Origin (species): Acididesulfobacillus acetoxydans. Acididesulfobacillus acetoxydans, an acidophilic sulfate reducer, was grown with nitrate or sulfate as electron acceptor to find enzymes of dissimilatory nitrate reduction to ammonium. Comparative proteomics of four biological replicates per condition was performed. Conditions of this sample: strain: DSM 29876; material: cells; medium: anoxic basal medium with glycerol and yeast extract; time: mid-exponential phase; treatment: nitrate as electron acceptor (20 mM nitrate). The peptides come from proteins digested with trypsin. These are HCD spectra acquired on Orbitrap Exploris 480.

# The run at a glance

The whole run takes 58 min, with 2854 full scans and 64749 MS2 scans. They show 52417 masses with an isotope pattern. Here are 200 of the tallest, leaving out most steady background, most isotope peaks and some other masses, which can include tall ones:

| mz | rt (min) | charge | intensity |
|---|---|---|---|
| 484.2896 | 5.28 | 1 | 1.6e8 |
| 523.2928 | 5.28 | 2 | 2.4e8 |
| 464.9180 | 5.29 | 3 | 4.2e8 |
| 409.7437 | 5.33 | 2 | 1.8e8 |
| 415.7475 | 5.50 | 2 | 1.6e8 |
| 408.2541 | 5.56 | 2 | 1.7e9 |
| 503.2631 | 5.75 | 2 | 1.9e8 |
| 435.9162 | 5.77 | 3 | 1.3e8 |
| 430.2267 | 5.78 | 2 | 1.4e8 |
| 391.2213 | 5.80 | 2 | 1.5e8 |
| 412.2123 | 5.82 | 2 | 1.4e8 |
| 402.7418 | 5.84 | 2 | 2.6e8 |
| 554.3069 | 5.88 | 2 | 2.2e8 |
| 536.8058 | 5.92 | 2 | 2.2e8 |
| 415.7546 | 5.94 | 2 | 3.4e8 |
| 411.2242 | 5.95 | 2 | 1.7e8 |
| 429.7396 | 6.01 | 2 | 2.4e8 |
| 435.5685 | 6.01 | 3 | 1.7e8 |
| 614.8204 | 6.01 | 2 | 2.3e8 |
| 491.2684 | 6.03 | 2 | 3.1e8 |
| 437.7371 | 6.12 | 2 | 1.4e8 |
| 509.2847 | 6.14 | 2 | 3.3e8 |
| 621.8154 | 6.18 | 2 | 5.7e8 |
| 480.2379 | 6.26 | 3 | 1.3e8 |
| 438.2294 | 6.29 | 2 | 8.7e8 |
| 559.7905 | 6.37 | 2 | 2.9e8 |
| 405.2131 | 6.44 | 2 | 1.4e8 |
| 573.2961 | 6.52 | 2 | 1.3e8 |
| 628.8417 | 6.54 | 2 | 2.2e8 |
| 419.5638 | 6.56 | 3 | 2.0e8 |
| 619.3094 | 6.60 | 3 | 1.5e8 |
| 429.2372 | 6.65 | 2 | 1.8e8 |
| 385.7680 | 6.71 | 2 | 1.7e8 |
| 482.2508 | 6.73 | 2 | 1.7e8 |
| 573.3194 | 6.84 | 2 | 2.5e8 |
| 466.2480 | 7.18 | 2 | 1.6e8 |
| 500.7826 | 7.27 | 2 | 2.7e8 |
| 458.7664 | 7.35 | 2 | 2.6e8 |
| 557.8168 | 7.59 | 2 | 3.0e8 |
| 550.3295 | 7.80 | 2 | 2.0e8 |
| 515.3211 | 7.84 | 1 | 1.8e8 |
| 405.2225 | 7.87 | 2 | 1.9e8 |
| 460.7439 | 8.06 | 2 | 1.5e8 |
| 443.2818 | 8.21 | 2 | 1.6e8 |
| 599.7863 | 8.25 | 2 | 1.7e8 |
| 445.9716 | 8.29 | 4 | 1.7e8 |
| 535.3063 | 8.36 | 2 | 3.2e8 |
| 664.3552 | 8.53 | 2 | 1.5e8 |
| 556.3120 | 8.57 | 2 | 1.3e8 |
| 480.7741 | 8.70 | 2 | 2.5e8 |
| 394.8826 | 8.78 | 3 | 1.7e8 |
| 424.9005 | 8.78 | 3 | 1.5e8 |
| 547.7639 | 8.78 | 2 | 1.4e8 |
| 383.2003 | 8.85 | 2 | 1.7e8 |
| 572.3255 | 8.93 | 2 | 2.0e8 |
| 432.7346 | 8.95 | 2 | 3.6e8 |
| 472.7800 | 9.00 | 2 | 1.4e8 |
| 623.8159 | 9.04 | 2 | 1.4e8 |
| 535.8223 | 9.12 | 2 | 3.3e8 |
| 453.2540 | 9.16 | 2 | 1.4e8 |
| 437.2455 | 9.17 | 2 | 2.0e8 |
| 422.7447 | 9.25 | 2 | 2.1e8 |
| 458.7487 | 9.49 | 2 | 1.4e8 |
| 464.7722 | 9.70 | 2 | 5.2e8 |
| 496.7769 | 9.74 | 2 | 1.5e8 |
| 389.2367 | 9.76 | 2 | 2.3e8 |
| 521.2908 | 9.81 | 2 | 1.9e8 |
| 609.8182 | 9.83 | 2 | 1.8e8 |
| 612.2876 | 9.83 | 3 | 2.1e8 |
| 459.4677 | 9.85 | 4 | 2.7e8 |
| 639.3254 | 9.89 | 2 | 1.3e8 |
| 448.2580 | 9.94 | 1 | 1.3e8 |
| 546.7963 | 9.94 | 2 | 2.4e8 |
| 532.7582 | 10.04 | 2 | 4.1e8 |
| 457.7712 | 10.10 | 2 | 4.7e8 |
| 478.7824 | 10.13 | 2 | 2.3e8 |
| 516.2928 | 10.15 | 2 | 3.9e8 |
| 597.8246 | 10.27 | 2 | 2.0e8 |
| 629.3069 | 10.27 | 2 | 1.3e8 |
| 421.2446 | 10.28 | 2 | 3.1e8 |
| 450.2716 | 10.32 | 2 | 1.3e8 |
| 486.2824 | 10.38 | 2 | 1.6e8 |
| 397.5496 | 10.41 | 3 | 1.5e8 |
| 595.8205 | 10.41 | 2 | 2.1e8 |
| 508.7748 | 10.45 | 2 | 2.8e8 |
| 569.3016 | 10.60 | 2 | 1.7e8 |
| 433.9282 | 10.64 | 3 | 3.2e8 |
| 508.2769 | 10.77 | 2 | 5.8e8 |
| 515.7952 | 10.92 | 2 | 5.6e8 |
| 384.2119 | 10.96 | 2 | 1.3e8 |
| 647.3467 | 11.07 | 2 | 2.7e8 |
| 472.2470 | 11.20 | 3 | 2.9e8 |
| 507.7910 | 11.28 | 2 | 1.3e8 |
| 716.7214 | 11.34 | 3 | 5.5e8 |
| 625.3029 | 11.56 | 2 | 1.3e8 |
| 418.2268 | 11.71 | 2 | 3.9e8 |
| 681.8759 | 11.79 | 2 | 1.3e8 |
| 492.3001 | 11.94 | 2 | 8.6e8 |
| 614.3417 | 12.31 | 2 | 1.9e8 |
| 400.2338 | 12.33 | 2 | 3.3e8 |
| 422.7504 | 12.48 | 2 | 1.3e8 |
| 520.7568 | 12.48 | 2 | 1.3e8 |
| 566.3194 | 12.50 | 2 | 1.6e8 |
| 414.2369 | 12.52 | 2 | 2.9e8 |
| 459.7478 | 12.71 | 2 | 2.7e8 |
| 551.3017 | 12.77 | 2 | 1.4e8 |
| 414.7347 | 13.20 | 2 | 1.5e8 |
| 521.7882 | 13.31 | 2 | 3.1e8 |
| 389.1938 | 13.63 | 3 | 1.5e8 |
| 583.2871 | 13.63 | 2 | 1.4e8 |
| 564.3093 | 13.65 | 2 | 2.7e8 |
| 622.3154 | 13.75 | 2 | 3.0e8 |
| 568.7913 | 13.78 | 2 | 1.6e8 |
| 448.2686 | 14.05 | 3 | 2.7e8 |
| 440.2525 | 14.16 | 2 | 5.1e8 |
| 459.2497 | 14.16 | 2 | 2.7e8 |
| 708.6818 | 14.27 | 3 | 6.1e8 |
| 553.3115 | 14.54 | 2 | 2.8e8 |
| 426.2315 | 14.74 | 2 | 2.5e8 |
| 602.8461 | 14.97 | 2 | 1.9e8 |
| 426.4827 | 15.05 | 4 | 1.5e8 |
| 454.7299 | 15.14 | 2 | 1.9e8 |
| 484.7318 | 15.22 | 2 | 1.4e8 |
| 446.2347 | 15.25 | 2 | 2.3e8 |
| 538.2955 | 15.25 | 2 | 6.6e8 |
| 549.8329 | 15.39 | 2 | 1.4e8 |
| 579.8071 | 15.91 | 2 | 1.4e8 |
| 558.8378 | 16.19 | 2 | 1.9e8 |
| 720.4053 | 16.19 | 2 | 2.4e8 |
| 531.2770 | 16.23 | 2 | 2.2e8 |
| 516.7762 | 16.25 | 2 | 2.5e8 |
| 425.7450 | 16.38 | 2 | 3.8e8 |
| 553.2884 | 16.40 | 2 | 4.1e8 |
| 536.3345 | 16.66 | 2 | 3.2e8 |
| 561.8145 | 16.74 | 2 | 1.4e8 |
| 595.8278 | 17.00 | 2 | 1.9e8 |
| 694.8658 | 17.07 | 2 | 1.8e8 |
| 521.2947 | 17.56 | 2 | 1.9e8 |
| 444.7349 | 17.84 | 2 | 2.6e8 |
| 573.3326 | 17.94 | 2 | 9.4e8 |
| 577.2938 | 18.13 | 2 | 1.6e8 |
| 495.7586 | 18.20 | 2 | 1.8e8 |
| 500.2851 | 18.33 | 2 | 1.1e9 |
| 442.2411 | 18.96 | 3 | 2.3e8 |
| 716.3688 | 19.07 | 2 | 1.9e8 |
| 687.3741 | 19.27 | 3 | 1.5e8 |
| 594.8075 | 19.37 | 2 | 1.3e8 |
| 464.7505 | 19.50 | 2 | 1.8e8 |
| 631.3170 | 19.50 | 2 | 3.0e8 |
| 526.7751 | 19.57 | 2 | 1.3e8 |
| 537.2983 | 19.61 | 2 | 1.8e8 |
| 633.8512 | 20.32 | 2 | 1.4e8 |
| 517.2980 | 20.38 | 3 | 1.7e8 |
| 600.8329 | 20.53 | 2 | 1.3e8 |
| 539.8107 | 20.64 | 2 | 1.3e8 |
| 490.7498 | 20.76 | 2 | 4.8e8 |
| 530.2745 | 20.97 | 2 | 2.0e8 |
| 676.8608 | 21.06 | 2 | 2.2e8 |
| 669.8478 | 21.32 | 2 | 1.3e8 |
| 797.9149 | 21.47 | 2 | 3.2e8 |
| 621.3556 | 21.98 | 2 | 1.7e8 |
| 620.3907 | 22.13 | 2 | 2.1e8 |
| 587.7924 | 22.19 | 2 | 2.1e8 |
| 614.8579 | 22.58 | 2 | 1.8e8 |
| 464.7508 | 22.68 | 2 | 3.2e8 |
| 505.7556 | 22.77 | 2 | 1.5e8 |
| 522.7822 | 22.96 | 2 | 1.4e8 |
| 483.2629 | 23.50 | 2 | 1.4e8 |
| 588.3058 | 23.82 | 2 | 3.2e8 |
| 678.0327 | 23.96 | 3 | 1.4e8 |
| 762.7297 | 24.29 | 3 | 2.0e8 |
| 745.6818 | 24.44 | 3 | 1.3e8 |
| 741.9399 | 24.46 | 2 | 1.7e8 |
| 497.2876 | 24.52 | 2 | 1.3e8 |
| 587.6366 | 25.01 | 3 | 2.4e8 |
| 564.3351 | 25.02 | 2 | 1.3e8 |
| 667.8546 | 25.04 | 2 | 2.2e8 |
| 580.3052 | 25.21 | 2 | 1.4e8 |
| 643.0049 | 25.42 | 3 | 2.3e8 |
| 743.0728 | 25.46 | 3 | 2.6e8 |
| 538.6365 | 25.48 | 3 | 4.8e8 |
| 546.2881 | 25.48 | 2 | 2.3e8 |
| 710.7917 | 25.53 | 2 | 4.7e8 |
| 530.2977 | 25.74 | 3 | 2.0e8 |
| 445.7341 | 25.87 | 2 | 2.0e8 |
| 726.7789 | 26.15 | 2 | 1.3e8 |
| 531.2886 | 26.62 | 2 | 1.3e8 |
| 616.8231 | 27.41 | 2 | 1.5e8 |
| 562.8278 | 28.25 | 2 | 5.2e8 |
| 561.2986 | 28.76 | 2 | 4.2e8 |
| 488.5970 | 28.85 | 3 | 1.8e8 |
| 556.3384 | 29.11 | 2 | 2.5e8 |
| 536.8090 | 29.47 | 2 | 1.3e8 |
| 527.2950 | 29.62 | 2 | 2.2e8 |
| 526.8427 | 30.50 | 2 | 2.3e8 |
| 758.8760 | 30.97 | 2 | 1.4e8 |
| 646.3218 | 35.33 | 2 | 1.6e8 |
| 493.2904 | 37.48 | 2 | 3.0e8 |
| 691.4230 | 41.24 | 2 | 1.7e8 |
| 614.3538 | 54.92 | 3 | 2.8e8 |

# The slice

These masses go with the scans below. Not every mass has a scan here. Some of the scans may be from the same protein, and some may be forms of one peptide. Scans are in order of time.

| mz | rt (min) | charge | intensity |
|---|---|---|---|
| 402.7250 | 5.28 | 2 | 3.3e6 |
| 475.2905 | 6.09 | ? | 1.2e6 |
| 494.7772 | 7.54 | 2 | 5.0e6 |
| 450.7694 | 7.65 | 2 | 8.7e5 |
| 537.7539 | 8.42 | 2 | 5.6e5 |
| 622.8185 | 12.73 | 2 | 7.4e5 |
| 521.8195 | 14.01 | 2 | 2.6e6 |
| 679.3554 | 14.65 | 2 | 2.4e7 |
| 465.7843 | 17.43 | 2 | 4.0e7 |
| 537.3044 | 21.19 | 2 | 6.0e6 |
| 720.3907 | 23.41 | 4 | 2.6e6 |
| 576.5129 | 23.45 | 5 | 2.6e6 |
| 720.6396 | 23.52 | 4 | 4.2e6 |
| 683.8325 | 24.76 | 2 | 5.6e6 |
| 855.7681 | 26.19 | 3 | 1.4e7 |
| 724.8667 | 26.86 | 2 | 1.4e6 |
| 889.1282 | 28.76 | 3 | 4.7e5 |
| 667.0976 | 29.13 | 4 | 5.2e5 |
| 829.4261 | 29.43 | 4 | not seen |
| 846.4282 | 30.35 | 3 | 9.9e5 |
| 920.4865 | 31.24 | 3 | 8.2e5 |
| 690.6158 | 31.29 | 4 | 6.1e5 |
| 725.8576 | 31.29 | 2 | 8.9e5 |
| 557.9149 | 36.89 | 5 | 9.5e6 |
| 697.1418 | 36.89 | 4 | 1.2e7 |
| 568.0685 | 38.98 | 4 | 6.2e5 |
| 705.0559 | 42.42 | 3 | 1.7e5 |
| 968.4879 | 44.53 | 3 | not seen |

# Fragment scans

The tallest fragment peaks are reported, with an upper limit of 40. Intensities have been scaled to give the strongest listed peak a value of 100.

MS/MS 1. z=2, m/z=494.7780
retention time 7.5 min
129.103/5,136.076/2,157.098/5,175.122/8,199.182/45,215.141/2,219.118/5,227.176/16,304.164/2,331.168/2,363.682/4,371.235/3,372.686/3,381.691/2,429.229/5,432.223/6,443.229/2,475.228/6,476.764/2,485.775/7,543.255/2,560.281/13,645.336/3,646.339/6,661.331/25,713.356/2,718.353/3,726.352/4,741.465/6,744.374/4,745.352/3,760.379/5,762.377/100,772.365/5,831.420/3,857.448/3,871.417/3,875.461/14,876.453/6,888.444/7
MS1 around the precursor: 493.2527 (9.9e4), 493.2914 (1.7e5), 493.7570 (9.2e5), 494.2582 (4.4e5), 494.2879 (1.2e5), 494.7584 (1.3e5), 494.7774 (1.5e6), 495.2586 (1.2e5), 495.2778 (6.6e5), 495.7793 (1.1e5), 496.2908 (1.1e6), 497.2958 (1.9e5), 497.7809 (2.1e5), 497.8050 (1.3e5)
Putative IDs:
- LLTTQQER: 0.99
Fragment ions: y1 = 175.122 | y2 = 304.164 | y3 = 432.223 | y4 = 560.281 | y5 = 661.331 | y5 2+ = 331.168 | y6 = 762.377 | y6 2+ = 381.691 | y7 = 875.461 | b2 = 227.176 | y4-NH3 = 543.255 | y6-H2O = 744.374 | y6-NH3 = 745.352 | y6-H2O 2+ = 372.686 | y7-H2O = 857.448 | y7-H2O 2+ = 429.229 | a2 = 199.182 | parent-H2O 2+ = 485.775 | int LT = 215.141

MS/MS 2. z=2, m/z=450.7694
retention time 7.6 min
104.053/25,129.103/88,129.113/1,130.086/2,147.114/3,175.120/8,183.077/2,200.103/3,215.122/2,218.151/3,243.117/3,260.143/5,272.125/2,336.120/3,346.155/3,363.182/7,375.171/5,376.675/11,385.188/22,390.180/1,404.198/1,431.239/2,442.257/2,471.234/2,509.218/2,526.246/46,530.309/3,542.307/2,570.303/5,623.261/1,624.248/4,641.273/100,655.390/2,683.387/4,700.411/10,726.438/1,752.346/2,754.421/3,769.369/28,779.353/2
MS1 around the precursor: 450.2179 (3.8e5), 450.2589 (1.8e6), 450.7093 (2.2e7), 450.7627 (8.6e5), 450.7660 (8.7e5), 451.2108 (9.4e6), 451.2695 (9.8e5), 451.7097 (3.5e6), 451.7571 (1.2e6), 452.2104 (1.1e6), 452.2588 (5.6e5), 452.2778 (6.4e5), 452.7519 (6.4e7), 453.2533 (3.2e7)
Putative IDs:
- NREK(+42.01)IAK: 0.45
- (+42.01)-NREKIAK: 0.05
Same sequence; the site is what is uncertain.
Fragment ions for the leading candidate: y1 = 147.114 | y2 = 218.151 | b4 = 570.303 | b5 = 683.387 | b6 = 754.421 | y1-H2O = 129.103 | y1-NH3 = 130.086 | a4 = 542.307 | a5 = 655.390 | parent-NH3 2+ = 442.257 | imm. R = 129.113
Another precursor seems to contribute: MKDYGMR/2 at m/z 450.71, with y1 = 175.120 | b2 = 260.143 | y3 = 363.182 | b3 = 375.171 | y4 = 526.246 | y5 = 641.273 | y6 = 769.369

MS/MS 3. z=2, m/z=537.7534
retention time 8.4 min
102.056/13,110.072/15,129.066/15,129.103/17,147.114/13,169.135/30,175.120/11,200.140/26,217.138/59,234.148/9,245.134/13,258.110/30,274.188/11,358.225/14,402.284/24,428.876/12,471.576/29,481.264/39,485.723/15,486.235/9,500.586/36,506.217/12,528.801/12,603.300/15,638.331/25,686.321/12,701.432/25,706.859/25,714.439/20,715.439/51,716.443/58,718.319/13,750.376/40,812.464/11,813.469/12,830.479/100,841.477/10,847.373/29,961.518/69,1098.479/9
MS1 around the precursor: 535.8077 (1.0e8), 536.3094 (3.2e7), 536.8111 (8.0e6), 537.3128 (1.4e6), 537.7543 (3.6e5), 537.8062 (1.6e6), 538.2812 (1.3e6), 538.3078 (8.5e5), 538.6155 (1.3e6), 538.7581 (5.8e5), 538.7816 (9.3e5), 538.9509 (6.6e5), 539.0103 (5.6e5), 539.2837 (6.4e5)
Putative IDs:
- NLEDHYGAR: 0.80
Fragment ions: y1 = 175.120 | y5 = 603.300 | y6 = 718.319 | y7 = 847.373 | a2 = 200.140 | imm. E = 102.056 | imm. H = 110.072

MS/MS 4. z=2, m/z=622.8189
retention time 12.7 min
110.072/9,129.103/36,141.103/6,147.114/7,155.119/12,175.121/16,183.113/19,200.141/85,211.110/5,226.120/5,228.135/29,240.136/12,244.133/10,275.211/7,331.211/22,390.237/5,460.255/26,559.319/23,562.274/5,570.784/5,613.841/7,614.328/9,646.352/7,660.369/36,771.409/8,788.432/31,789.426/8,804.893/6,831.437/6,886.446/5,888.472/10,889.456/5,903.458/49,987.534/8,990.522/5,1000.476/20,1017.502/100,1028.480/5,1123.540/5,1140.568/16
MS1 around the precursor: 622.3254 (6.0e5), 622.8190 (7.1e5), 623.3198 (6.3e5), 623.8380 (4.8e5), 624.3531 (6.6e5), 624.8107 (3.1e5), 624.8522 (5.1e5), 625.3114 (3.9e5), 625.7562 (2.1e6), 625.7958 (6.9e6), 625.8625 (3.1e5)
Putative IDs:
- NLNDQTVEGVR: 0.99
Fragment ions: y1 = 175.121 | y3 = 331.211 | y4 = 460.255 | y5 = 559.319 | y6 = 660.369 | y7 = 788.432 | y8 = 903.458 | y9 = 1017.502 | b2 = 228.135 | y7-NH3 = 771.409 | y9-NH3 = 1000.476 | b2-NH3 = 211.110 | a2 = 200.141

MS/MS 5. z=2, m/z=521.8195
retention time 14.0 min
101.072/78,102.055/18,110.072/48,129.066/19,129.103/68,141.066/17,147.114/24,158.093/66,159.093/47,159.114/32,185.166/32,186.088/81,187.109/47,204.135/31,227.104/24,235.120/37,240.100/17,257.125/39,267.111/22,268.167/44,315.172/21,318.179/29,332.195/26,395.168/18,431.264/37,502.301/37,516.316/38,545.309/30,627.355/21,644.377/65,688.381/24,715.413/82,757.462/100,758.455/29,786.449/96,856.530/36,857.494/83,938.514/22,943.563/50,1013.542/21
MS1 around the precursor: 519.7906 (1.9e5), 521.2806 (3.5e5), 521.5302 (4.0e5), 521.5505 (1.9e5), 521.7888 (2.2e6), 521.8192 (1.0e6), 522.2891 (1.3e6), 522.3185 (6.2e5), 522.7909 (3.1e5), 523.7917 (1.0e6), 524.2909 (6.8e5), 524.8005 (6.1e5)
Putative IDs:
- VSVLQAQAVK: 0.99
Fragment ions: y1 = 147.114 | y5 = 516.316 | y6 = 644.377 | y7 = 757.462 | y8 = 856.530 | y9 = 943.563 | b2 = 187.109 | y1-H2O = 129.103 | y6-NH3 = 627.355 | b3-H2O = 268.167 | a2 = 159.114 | imm. Q = 101.072
Another precursor seems to contribute: NAAAGLNLGGGK/2 at m/z 521.79, with b2 = 186.088 | y2 = 204.135 | b3 = 257.125 | y4 = 318.179 | y5 = 431.264 | y6 = 545.309 | y8 = 715.413 | y9 = 786.449 | y10 = 857.494

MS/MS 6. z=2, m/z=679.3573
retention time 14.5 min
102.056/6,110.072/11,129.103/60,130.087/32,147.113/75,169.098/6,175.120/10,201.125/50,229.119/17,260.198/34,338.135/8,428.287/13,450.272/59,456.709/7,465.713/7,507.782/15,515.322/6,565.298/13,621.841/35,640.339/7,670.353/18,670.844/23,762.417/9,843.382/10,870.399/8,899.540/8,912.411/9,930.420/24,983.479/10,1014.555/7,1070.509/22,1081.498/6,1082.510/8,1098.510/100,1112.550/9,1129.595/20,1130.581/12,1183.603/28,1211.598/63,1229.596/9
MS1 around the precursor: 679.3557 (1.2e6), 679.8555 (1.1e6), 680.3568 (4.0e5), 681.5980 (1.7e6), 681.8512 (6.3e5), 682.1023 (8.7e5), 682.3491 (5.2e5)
Putative IDs:
- DIDDVRESPALK: 0.99
Fragment ions: y1 = 147.113 | y2 = 260.198 | y4 = 428.287 | y5 = 515.322 | y8 = 899.540 | y8 2+ = 450.272 | y9 = 1014.555 | y9 2+ = 507.782 | y10 = 1129.595 | y10 2+ = 565.298 | y11 2+ = 621.841 | b2 = 229.119 | b7 = 843.382 | b8 = 930.420 | b8 2+ = 465.713 | b10 = 1098.510 | b11 = 1211.598 | y1-H2O = 129.103 | y1-NH3 = 130.087 | y10-NH3 = 1112.550 | b8-H2O = 912.411 | b8-H2O 2+ = 456.709 | b10-NH3 = 1081.498 | a2 = 201.125 | a10 = 1070.509 | a11 = 1183.603 | parent-H2O 2+ = 670.353 | parent-NH3 2+ = 670.844 | int PA = 169.098 | imm. E = 102.056

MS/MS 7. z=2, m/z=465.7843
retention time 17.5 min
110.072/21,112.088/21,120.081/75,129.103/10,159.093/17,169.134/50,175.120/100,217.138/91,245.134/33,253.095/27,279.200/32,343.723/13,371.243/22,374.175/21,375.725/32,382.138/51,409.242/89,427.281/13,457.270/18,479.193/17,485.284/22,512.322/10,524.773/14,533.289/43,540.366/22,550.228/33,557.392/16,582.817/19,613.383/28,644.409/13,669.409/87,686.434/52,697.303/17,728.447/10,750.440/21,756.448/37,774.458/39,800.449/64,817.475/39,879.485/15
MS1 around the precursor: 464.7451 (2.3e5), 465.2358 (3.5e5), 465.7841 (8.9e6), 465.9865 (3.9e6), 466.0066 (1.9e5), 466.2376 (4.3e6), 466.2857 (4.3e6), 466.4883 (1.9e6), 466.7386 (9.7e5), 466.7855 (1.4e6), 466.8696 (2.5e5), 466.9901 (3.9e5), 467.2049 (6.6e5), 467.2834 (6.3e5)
Putative IDs:
- IMELLRR: 0.95
Fragment ions: y1 = 175.120 | y4 = 557.392 | y4 2+ = 279.200 | y5 = 686.434 | y5 2+ = 343.723 | y6 = 817.475 | y6 2+ = 409.242 | b2 = 245.134 | b3 = 374.175 | b6 = 756.448 | y3-NH3 = 427.281 | y4-NH3 = 540.366 | y5-NH3 = 669.409 | y6-NH3 = 800.449 | a2 = 217.138 | parent-NH3 2+ = 457.270 | int ELLR = 512.322 | imm. R-NH3 = 112.088
Another precursor seems to contribute: DHEPAFVWEHKNPVR/4 at m/z 465.99, with b2 = 253.095 | y3 = 371.243 | b3 = 382.138 | b4 = 479.193 | y4 = 485.284 | b5 = 550.228 | y5 = 613.383 | b6 = 697.303 | y6 = 750.440 | y7 = 879.485

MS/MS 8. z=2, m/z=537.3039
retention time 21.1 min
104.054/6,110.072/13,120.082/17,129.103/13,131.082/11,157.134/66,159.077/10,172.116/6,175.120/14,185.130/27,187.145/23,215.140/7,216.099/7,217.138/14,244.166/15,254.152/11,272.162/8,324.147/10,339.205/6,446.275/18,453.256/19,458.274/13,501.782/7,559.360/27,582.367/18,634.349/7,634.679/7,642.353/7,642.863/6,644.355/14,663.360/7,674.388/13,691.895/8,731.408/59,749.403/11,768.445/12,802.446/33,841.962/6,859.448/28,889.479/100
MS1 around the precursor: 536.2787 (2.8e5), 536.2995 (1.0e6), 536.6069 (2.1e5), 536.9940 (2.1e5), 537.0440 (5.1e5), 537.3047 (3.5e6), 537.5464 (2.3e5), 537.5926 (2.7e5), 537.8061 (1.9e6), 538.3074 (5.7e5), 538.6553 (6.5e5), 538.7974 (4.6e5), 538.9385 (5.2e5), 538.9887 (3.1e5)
Putative IDs:
- ALSAGDISLAR: 0.99
Fragment ions: y1 = 175.120 | y4 = 446.275 | y5 = 559.360 | y6 = 674.388 | y7 = 731.408 | y8 = 802.446 | y9 = 889.479 | y10 2+ = 501.782 | b2 = 185.130 | b3 = 272.162 | b3-H2O = 254.152 | a2 = 157.134 | a3 = 244.166 | int SA-CO = 131.082 | int SA = 159.077 | int SAG = 216.099

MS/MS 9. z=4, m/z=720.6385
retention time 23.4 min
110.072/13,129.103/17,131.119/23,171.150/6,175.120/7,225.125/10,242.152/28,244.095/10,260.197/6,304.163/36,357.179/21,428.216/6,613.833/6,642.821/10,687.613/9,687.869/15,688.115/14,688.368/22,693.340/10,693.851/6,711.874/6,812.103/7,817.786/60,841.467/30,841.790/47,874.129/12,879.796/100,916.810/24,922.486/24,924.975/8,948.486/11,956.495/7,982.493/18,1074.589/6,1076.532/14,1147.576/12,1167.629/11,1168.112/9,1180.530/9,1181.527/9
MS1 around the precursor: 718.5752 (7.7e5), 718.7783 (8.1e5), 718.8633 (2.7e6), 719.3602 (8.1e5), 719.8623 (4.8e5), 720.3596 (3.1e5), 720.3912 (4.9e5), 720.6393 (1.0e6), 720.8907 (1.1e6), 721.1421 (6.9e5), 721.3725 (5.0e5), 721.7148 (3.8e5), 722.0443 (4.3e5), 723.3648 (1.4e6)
Putative IDs:
- IQDAPVYRPLNILTHAQTAQTKDER as its M+1 isotope: 0.80
- IQDAPVYRPLN(+0.98)ILTHAQTAQTKDER: 0.10
The 1 Da shift has two readings: isotope or deamidation.
Fragment ions for the leading candidate: y1 = 175.120 | y2 = 304.163 | y8 = 948.486 | y9 = 1076.532 | y10 = 1147.576 | y11 2+ = 642.821 | y12 2+ = 693.340 | y21 3+ = 817.786 | y22 3+ = 841.467 | y23 3+ = 879.796 | y24 3+ = 922.486 | b2 = 242.152 | b3 = 357.179 | b4 = 428.216 | b2-NH3 = 225.125 | int QD = 244.095 | imm. H = 110.072

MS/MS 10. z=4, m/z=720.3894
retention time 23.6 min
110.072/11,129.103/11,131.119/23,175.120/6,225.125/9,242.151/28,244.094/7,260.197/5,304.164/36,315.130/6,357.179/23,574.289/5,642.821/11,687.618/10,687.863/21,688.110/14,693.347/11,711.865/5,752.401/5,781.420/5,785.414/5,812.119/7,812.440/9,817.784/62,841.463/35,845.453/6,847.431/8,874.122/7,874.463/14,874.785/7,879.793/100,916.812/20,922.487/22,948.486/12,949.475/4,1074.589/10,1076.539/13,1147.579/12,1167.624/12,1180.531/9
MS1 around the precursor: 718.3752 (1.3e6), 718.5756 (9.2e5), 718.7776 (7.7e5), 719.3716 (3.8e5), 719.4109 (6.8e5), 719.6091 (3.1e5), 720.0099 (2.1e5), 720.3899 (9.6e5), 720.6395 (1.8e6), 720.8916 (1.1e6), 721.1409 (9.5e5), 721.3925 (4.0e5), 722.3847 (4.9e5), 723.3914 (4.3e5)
Putative IDs:
- IQDAPVYRPLNILTHAQTAQTKDER: 0.99
Fragment ions: y1 = 175.120 | y2 = 304.164 | y7 = 847.431 | y8 = 948.486 | y9 = 1076.539 | y10 = 1147.579 | y10 2+ = 574.289 | y11 2+ = 642.821 | y12 2+ = 693.347 | y19 3+ = 752.401 | y21 3+ = 817.784 | y22 3+ = 841.463 | y23 3+ = 879.793 | y24 3+ = 922.487 | b2 = 242.151 | b3 = 357.179 | b2-NH3 = 225.125 | int QD = 244.094 | int QDA = 315.130 | imm. H = 110.072

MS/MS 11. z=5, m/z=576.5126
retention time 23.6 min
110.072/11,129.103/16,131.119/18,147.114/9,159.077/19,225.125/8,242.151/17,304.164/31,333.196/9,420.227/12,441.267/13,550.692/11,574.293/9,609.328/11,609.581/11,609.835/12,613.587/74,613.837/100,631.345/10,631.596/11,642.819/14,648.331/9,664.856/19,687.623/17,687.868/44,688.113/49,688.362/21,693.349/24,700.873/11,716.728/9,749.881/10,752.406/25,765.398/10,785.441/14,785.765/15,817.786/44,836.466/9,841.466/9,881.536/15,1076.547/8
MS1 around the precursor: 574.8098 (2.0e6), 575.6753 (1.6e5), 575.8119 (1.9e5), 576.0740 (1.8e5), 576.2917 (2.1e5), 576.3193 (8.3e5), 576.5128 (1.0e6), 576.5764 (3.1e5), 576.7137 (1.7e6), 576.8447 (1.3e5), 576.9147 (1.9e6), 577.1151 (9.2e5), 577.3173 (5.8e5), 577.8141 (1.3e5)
The same neutral mass as scan 10, at another charge and at about the same time. Shared peaks include that scan's y2, y9, y10 2+, y11 2+, y12 2+, y19 3+, y21 3+ and y22 3+.
Putative IDs:
- IQDAPVYRPLNILTHAQTAQTKDER: 0.90
Fragment ions: y2 = 304.164 | y5 = 648.331 | y9 = 1076.547 | y10 2+ = 574.293 | y11 2+ = 642.819 | y12 2+ = 693.349 | y13 2+ = 749.881 | y19 3+ = 752.406 | y20 3+ = 785.441 | y21 3+ = 817.786 | y22 3+ = 841.466 | b2 = 242.151 | b2-NH3 = 225.125 | imm. H = 110.072

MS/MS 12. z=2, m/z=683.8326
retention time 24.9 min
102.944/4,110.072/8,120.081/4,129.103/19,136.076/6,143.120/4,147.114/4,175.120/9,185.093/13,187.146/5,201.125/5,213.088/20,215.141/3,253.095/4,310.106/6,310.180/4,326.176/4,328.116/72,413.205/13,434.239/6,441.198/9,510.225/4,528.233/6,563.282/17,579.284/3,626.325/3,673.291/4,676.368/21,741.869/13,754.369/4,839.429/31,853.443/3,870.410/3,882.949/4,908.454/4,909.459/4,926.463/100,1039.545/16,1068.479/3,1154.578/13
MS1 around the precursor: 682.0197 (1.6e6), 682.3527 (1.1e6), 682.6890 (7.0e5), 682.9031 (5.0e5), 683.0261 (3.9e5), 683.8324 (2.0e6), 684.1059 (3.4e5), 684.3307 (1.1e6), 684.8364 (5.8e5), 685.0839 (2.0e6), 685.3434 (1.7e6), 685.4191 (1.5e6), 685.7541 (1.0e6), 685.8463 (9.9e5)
Putative IDs:
- DPDISYIEASTR: 0.99
Fragment ions: y1 = 175.120 | y4 = 434.239 | y5 = 563.282 | y6 = 676.368 | y7 = 839.429 | y8 = 926.463 | y9 = 1039.545 | y10 = 1154.578 | b2 = 213.088 | b3 = 328.116 | b4 = 441.198 | b5 = 528.233 | y8-H2O = 908.454 | b3-H2O = 310.106 | b5-H2O = 510.225 | b6-H2O = 673.291 | a2 = 185.093 | a4 = 413.205 | int IS = 201.125 | int PDI = 326.176 | imm. Y = 136.076 | y8-H2O 13C = 909.459

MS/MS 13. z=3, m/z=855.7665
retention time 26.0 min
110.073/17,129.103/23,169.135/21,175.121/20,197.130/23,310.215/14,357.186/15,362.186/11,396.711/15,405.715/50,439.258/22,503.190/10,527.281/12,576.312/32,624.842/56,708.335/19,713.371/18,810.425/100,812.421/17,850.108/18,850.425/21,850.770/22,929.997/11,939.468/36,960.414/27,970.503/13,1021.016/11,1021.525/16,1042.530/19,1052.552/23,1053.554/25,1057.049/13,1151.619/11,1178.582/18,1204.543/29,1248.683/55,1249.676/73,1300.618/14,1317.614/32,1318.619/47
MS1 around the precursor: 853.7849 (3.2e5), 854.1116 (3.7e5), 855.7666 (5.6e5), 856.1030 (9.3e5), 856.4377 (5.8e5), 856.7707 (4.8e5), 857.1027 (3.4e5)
Putative IDs:
- EGATVSYHDPFIPVIEPHGGSTVR: 0.90
Fragment ions: y1 = 175.121 | y6 = 576.312 | y7 = 713.371 | y7 2+ = 357.186 | y8 = 810.425 | y8 2+ = 405.715 | y9 = 939.468 | y10 = 1052.552 | y11 = 1151.619 | y12 = 1248.683 | y12 2+ = 624.842 | b9 = 960.414 | b11 = 1204.543 | b12 = 1317.614 | y8-H2O 2+ = 396.711 | int PV-CO = 169.135 | int PV = 197.130 | int IPV = 310.215 | int PVIE = 439.258 | int SYHD = 503.190 | imm. H = 110.073 | y10 13C = 1053.554 | y12 13C = 1249.676 | b12 13C = 1318.619

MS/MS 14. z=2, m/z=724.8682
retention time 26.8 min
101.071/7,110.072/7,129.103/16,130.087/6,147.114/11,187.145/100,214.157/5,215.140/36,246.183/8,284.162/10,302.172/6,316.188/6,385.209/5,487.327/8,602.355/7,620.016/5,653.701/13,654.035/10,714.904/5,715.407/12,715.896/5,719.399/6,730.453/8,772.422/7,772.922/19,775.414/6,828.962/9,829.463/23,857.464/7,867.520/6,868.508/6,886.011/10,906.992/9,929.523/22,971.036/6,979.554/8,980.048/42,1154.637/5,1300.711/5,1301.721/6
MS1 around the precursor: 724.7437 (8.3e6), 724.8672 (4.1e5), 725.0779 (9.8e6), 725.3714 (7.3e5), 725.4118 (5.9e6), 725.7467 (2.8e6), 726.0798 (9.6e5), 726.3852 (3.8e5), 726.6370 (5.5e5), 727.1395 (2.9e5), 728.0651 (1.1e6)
Putative IDs:
- QLAEMTPEQFVR: 0.60
Fragment ions: y6 = 775.414 | a1 = 101.071 | a2 = 214.157

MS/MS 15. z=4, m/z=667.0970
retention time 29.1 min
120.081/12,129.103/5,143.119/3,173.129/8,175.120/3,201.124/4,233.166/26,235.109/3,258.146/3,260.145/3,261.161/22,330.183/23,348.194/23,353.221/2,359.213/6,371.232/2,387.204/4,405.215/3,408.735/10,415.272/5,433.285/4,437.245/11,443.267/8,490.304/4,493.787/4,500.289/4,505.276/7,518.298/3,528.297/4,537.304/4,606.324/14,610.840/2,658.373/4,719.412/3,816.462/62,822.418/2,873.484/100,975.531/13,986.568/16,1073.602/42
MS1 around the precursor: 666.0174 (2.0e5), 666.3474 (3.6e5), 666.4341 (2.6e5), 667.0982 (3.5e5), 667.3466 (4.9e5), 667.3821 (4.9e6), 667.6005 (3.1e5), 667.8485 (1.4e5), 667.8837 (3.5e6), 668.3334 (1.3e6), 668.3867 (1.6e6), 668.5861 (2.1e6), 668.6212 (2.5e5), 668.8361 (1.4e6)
Putative IDs:
- KLHMSQPSISLQIQNLEDHYGAR: 0.60
Fragment ions: y1 = 175.120 | b7 = 822.418
Another precursor seems to contribute: LFSIGPITSATAR/2 at m/z 667.38, with b2 = 261.161 | b3 = 348.194 | y5 = 505.276 | b5 = 518.298 | y6 = 606.324 | y8 = 816.462 | y9 = 873.484 | y10 = 986.568 | y11 = 1073.602

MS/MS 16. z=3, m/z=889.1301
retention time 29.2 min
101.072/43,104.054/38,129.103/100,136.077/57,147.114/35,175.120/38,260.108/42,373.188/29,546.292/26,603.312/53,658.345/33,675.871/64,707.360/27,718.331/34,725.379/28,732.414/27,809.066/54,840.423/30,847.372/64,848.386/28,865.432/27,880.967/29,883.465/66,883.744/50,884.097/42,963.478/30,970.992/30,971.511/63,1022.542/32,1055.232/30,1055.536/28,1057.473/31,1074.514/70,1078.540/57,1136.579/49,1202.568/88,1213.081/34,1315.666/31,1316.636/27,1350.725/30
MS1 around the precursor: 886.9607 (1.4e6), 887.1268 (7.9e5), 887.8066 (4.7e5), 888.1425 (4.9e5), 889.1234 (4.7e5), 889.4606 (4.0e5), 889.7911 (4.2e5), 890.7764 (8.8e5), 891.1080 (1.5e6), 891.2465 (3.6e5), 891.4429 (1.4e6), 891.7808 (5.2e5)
Putative IDs:
- KLHMSQPSISLQIQNLEDHYGAR: 0.90
Fragment ions: y1 = 175.120 | y6 = 718.331 | y7 = 847.372 | y9 = 1074.514 | y10 = 1202.568 | y11 = 1315.666 | y17 2+ = 970.992 | y19 2+ = 1078.540 | b6 = 725.379 | b9 = 1022.542 | b12 = 1350.725 | b12 2+ = 675.871 | b13 2+ = 732.414 | y9-NH3 = 1057.473 | b6-H2O = 707.360 | b10-H2O 2+ = 546.292 | b11-NH3 2+ = 603.312 | parent-NH3 3+ = 883.465 | imm. Q = 101.072 | imm. M = 104.054 | imm. Y = 136.077

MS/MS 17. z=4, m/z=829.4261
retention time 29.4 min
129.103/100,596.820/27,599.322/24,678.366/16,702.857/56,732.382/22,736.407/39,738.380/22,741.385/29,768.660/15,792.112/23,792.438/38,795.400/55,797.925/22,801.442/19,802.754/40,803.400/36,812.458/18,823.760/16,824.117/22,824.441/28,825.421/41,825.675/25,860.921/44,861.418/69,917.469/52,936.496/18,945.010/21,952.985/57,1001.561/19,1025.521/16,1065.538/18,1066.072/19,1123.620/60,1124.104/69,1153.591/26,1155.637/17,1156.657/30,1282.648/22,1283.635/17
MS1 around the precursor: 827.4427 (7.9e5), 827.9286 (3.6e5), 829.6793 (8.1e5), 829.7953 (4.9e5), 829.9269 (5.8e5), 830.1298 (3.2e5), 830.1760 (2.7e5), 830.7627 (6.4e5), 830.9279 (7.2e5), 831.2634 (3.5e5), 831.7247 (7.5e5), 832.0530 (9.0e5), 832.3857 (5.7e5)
Putative IDs:
- EDVVRPSLEQEKALMNAPDAENGFFRVPR: 0.90
Fragment ions: y10 2+ = 596.820 | y12 2+ = 702.857 | y13 2+ = 738.380 | y14 2+ = 795.400 | y15 2+ = 860.921 | y16 2+ = 917.469 | y17 2+ = 952.985 | b5 = 599.322 | b9 = 1025.521 | b10 = 1153.591 | b11 = 1282.648 | b13 2+ = 741.385 | b14 2+ = 797.925 | b6-H2O = 678.366 | b13-H2O 2+ = 732.382 | y15 2+ 13C = 861.418

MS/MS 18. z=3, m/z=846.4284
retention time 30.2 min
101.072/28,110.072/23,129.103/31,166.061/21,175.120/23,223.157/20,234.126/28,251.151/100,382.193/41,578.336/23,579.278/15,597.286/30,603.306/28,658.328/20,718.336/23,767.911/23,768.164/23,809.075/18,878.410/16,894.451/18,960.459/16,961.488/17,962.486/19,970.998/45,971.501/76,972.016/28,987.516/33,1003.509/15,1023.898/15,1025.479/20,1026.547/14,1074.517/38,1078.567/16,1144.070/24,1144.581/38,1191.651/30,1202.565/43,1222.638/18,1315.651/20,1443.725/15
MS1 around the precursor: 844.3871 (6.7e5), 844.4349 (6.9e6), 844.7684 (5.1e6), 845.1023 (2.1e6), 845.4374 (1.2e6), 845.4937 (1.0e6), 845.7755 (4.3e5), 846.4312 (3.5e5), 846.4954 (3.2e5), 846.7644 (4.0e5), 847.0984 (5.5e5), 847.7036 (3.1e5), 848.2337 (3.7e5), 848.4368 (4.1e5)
Against scan 16, this peptide measures about 128.11 Da lighter. Shared peaks include scan 16's y1, y6, y9, y10, y11 and y17 2+. Moved by the same mass: scan 16's b6 to 597.286 (b5 here), b9 to 894.451 (b8 here), b12 to 1222.638 (b11 here).
Putative IDs:
- LHMSQPSISLQIQNLEDHYGAR: 0.99
Fragment ions: y1 = 175.120 | y5 = 603.306 | y6 = 718.336 | y8 = 960.459 | y9 = 1074.517 | y10 = 1202.565 | y11 = 1315.651 | y11 2+ = 658.328 | y12 = 1443.725 | y17 2+ = 970.998 | y20 2+ = 1144.070 | b2 = 251.151 | b3 = 382.193 | b5 = 597.286 | b8 = 894.451 | b11 = 1222.638 | y17-NH3 2+ = 962.486 | b5-H2O = 579.278 | a2 = 223.157 | imm. Q = 101.072 | imm. H = 110.072 | y17 2+ 13C = 971.501 | y20 2+ 13C = 1144.581

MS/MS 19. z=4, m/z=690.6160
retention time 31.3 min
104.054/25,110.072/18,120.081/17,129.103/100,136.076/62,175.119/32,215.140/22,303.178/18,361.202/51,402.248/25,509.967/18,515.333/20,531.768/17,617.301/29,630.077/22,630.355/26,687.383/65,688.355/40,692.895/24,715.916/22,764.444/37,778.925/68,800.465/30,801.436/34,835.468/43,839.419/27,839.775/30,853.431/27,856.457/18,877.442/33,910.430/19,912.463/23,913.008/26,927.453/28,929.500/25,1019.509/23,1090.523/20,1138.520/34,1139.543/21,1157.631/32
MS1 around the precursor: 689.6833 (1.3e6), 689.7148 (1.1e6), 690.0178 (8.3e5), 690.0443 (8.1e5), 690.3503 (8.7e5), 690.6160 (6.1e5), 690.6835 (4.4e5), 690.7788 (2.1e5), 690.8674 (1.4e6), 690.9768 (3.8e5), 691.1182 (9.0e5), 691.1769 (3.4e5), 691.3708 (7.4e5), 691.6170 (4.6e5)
Putative IDs:
- VDKVNAGENYIGDVKDIELGDLVQR: 0.99
Fragment ions: y1 = 175.119 | y2 = 303.178 | y3 = 402.248 | y4 = 515.333 | y5 = 630.355 | y6 = 687.383 | y7 = 800.465 | y8 = 929.500 | y10 = 1157.631 | y12 2+ = 692.895 | y14 2+ = 778.925 | y15 2+ = 835.468 | b9 = 927.453 | b10 = 1090.523 | b9-NH3 = 910.430 | imm. Y = 136.076

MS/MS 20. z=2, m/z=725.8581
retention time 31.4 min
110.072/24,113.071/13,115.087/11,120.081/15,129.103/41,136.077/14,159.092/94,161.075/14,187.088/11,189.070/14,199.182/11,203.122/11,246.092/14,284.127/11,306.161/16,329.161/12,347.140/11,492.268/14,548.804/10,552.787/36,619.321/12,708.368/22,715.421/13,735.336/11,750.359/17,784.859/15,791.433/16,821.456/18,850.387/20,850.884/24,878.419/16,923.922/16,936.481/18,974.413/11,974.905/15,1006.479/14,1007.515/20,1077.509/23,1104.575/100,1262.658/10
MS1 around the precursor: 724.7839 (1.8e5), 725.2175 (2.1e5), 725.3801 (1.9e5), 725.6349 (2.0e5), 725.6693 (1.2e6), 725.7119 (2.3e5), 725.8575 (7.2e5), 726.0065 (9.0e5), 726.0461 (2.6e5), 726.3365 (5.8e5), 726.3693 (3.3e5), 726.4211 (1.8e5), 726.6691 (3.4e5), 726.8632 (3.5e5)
Putative IDs:
- GMGTPADLSLFGER: 0.99
Fragment ions: y6 = 708.368 | y7 = 821.456 | y8 = 936.481 | y9 = 1007.515 | y10 = 1104.575 | y10 2+ = 552.787 | y12 = 1262.658 | b2 = 189.070 | b3 = 246.092 | b4 = 347.140 | a2 = 161.075 | int PAD = 284.127 | imm. F = 120.081
Another precursor seems to contribute: AAWFMVDNYAQQMSDRNK/3 at m/z 725.67, with b3 = 329.161 | y5 = 619.321 | y6 = 750.359 | y7 = 878.419 | y8 = 1006.479 | y9 = 1077.509

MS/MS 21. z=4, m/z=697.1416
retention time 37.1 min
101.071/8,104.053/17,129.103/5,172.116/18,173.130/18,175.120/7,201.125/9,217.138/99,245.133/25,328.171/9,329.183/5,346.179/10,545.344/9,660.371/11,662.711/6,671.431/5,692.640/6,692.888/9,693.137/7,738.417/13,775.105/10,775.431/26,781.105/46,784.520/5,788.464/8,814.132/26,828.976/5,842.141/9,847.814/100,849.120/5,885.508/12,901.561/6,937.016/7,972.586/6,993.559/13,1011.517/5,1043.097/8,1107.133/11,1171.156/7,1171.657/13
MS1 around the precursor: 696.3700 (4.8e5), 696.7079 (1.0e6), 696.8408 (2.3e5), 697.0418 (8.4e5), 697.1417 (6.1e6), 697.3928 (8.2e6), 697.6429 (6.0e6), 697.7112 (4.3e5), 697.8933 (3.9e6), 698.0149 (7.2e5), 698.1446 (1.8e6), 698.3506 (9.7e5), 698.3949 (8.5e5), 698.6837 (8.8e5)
Putative IDs:
- MITVQQVITDRDTLAQALKDKIER: 0.99
Fragment ions: y1 = 175.120 | y4 = 545.344 | y5 = 660.371 | y6 = 788.464 | y7 = 901.561 | y8 = 972.586 | y14 2+ = 828.976 | y16 2+ = 937.016 | y17 2+ = 993.559 | y17 3+ = 662.711 | y18 2+ = 1043.097 | y19 2+ = 1107.133 | y19 3+ = 738.417 | y20 2+ = 1171.156 | y20 3+ = 781.105 | y21 3+ = 814.132 | y22 3+ = 847.814 | y23 3+ = 885.508 | b2 = 245.133 | b3 = 346.179 | b3-H2O = 328.171 | a2 = 217.138 | parent-H2O 4+ = 692.640 | parent-NH3 4+ = 692.888 | int TV-CO = 173.130 | int TV = 201.125 | int TVQ = 329.183 | imm. Q = 101.071 | imm. M = 104.053 | parent-NH3 4+ 13C = 693.137 | y20 2+ 13C = 1171.657

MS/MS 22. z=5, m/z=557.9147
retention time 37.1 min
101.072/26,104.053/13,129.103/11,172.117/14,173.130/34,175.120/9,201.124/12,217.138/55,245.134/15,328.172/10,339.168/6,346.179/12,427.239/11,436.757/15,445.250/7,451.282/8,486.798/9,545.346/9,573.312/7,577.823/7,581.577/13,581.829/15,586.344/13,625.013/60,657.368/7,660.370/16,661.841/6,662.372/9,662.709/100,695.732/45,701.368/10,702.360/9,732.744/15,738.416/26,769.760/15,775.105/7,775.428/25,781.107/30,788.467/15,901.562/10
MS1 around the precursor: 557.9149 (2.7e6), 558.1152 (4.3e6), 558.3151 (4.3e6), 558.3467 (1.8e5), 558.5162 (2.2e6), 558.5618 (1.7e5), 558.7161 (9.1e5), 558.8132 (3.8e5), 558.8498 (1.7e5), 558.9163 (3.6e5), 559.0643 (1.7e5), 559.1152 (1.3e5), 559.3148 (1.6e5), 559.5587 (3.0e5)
Same neutral mass as scan 21, in a different charge state and at about the same time. The peaks in common include scan 21's y1, y4, y5, y6, y7, y17 3+, y19 3+ and y20 3+.
Putative IDs:
- MITVQQVITDRDTLAQALKDKIER: 0.99
Fragment ions: y1 = 175.120 | y4 = 545.346 | y5 = 660.370 | y6 = 788.467 | y7 = 901.562 | y7 2+ = 451.282 | y8 2+ = 486.798 | y10 2+ = 586.344 | y16 3+ = 625.013 | y17 3+ = 662.709 | y18 3+ = 695.732 | y19 3+ = 738.416 | y20 3+ = 781.107 | b2 = 245.134 | b3 = 346.179 | b4 = 445.250 | b5 = 573.312 | b6 = 701.368 | b3-H2O = 328.172 | b4-H2O = 427.239 | a2 = 217.138 | int TV-CO = 173.130 | int TV = 201.124 | imm. Q = 101.072 | imm. M = 104.053

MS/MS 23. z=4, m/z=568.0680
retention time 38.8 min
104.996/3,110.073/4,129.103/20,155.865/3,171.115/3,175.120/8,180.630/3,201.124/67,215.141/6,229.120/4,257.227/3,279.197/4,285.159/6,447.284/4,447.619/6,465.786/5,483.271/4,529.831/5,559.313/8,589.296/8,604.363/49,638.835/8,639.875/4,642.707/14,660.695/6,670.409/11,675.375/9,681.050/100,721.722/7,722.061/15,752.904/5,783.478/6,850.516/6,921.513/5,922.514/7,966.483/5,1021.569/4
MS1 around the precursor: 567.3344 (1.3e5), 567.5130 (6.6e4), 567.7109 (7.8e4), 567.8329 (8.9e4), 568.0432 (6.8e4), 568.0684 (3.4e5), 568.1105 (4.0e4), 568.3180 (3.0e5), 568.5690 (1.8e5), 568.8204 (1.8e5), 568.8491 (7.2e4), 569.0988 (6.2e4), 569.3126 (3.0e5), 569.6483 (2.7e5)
Putative IDs:
- DIDDVRESPALKIMELLRR: 0.90
Fragment ions: y1 = 175.120 | y4 2+ = 279.197 | y7 2+ = 465.786 | y8 2+ = 529.831 | y11 3+ = 447.284 | y15 3+ = 604.363 | y16 3+ = 642.707 | y17 3+ = 681.050 | b2 = 229.120 | a2 = 201.124 | y11 3+ 13C = 447.619

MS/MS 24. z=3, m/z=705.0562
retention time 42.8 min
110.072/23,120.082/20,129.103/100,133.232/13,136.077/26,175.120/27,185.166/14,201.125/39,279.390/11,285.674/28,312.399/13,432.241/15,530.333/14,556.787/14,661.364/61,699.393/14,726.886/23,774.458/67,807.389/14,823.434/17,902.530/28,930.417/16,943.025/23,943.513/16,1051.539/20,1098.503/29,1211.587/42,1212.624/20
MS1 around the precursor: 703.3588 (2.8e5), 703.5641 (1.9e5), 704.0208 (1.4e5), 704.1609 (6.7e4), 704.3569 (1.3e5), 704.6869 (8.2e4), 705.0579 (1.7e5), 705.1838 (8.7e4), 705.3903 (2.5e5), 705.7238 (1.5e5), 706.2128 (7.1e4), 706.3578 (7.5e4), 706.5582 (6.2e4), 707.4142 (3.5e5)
Relative to scan 6, this peptide measures about 755.45 Da heavier. Shared peaks include that scan's b8, b10 and b11. Shifted by that mass, divided by the ion's charge: that scan's y10 2+ to 943.025 (y16 2+ here).
Putative IDs:
- DIDDVRESPALKIMELLR: 0.90
Fragment ions: y1 = 175.120 | y4 = 530.333 | y5 = 661.364 | y6 = 774.458 | y16 2+ = 943.025 | b8 = 930.417 | b10 = 1098.503 | b11 = 1211.587 | b13 2+ = 726.886 | a2 = 201.125

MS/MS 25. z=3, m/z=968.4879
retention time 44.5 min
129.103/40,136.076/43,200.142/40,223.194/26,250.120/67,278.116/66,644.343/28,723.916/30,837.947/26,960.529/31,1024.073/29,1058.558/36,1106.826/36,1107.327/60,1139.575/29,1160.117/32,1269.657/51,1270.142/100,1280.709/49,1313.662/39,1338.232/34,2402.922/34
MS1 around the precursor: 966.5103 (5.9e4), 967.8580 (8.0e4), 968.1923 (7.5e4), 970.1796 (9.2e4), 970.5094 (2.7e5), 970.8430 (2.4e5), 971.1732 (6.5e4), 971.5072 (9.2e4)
Putative IDs: not identified

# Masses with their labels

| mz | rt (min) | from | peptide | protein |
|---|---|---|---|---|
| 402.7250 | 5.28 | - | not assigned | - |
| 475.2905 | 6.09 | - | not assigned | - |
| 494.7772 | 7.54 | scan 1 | LLTTQQER | Riboflavin biosynthesis protein (A0A8S0WQC4) |
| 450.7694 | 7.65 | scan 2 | NREK(+42.01)IAK (only a guess) | UDP-N-acetyl-D-glucosamine 6-dehydrogenase (A0A8S0XUQ6), if the peptide is right |
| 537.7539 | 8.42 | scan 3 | NLEDHYGAR (uncertain) | HTH-type transcriptional regulator CysL (A0A8S0X3E7), if the peptide is right |
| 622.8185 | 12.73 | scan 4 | NLNDQTVEGVR | carA |
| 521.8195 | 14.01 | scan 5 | VSVLQAQAVK | Riboflavin biosynthesis protein (A0A8S0WQC4) |
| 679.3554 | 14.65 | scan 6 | DIDDVRESPALK | UDP-N-acetyl-D-glucosamine 6-dehydrogenase (A0A8S0XUQ6) |
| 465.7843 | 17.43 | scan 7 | IMELLRR | UDP-N-acetyl-D-glucosamine 6-dehydrogenase (A0A8S0XUQ6) |
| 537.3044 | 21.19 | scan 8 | ALSAGDISLAR | Riboflavin biosynthesis protein (A0A8S0WQC4) |
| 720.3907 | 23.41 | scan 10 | IQDAPVYRPLNILTHAQTAQTKDER | HTH-type transcriptional regulator CysL (A0A8S0X3E7) |
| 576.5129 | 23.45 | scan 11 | IQDAPVYRPLNILTHAQTAQTKDER | HTH-type transcriptional regulator CysL (A0A8S0X3E7) |
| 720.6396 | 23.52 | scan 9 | IQDAPVYRPLNILTHAQTAQTKDER as its M+1 isotope (uncertain) | HTH-type transcriptional regulator CysL (A0A8S0X3E7) |
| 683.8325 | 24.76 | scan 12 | DPDISYIEASTR | UDP-N-acetyl-D-glucosamine 6-dehydrogenase (A0A8S0XUQ6) |
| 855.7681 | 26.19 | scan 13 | EGATVSYHDPFIPVIEPHGGSTVR | UDP-N-acetyl-D-glucosamine 6-dehydrogenase (A0A8S0XUQ6) |
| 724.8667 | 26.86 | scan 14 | QLAEMTPEQFVR (uncertain) | Riboflavin biosynthesis protein (A0A8S0WQC4), if the peptide is right |
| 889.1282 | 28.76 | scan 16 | KLHMSQPSISLQIQNLEDHYGAR | HTH-type transcriptional regulator CysL (A0A8S0X3E7) |
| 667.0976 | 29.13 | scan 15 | KLHMSQPSISLQIQNLEDHYGAR (uncertain) | HTH-type transcriptional regulator CysL (A0A8S0X3E7), if the peptide is right |
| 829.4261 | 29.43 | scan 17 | EDVVRPSLEQEKALMNAPDAENGFFRVPR | gatC |
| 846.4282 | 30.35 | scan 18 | LHMSQPSISLQIQNLEDHYGAR | HTH-type transcriptional regulator CysL (A0A8S0X3E7) |
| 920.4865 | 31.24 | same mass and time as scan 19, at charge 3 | VDKVNAGENYIGDVKDIELGDLVQR | UDP-N-acetyl-D-glucosamine 6-dehydrogenase (A0A8S0XUQ6) |
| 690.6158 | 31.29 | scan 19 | VDKVNAGENYIGDVKDIELGDLVQR | UDP-N-acetyl-D-glucosamine 6-dehydrogenase (A0A8S0XUQ6) |
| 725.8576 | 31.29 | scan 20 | GMGTPADLSLFGER | Riboflavin biosynthesis protein (A0A8S0WQC4) |
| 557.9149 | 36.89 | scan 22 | MITVQQVITDRDTLAQALKDKIER | UDP-N-acetyl-D-glucosamine 6-dehydrogenase (A0A8S0XUQ6) |
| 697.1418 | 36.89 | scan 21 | MITVQQVITDRDTLAQALKDKIER | UDP-N-acetyl-D-glucosamine 6-dehydrogenase (A0A8S0XUQ6) |
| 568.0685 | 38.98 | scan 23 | DIDDVRESPALKIMELLRR | UDP-N-acetyl-D-glucosamine 6-dehydrogenase (A0A8S0XUQ6) |
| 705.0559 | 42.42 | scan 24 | DIDDVRESPALKIMELLR | UDP-N-acetyl-D-glucosamine 6-dehydrogenase (A0A8S0XUQ6) |
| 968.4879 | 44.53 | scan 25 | not assigned | - |

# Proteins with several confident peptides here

- Scans 1, 5, 8 and 20: 4 peptides of Riboflavin biosynthesis protein (DEACI_0963, A0A8S0WQC4). These scans cover residues 67-74, 128-141, 146-155 and 167-177 of its 311 residues. Scan 14 may belong here too.
- Scans 6, 7, 12, 13, 19, 21, 22, 23 and 24: 8 peptides of UDP-N-acetyl-D-glucosamine 6-dehydrogenase (DEACI_0263, A0A8S0XUQ6). These scans cover residues 1-24, 62-86, 117-128 and 351-393 of its 451 residues. Scan 2 may belong here too.
- Scans 9, 10, 11, 16 and 18: 3 peptides of HTH-type transcriptional regulator CysL (DEACI_0679, A0A8S0X3E7). These scans cover residues 24-46 and 263-287 of its 318 residues. Scans 3 and 15 may belong here too.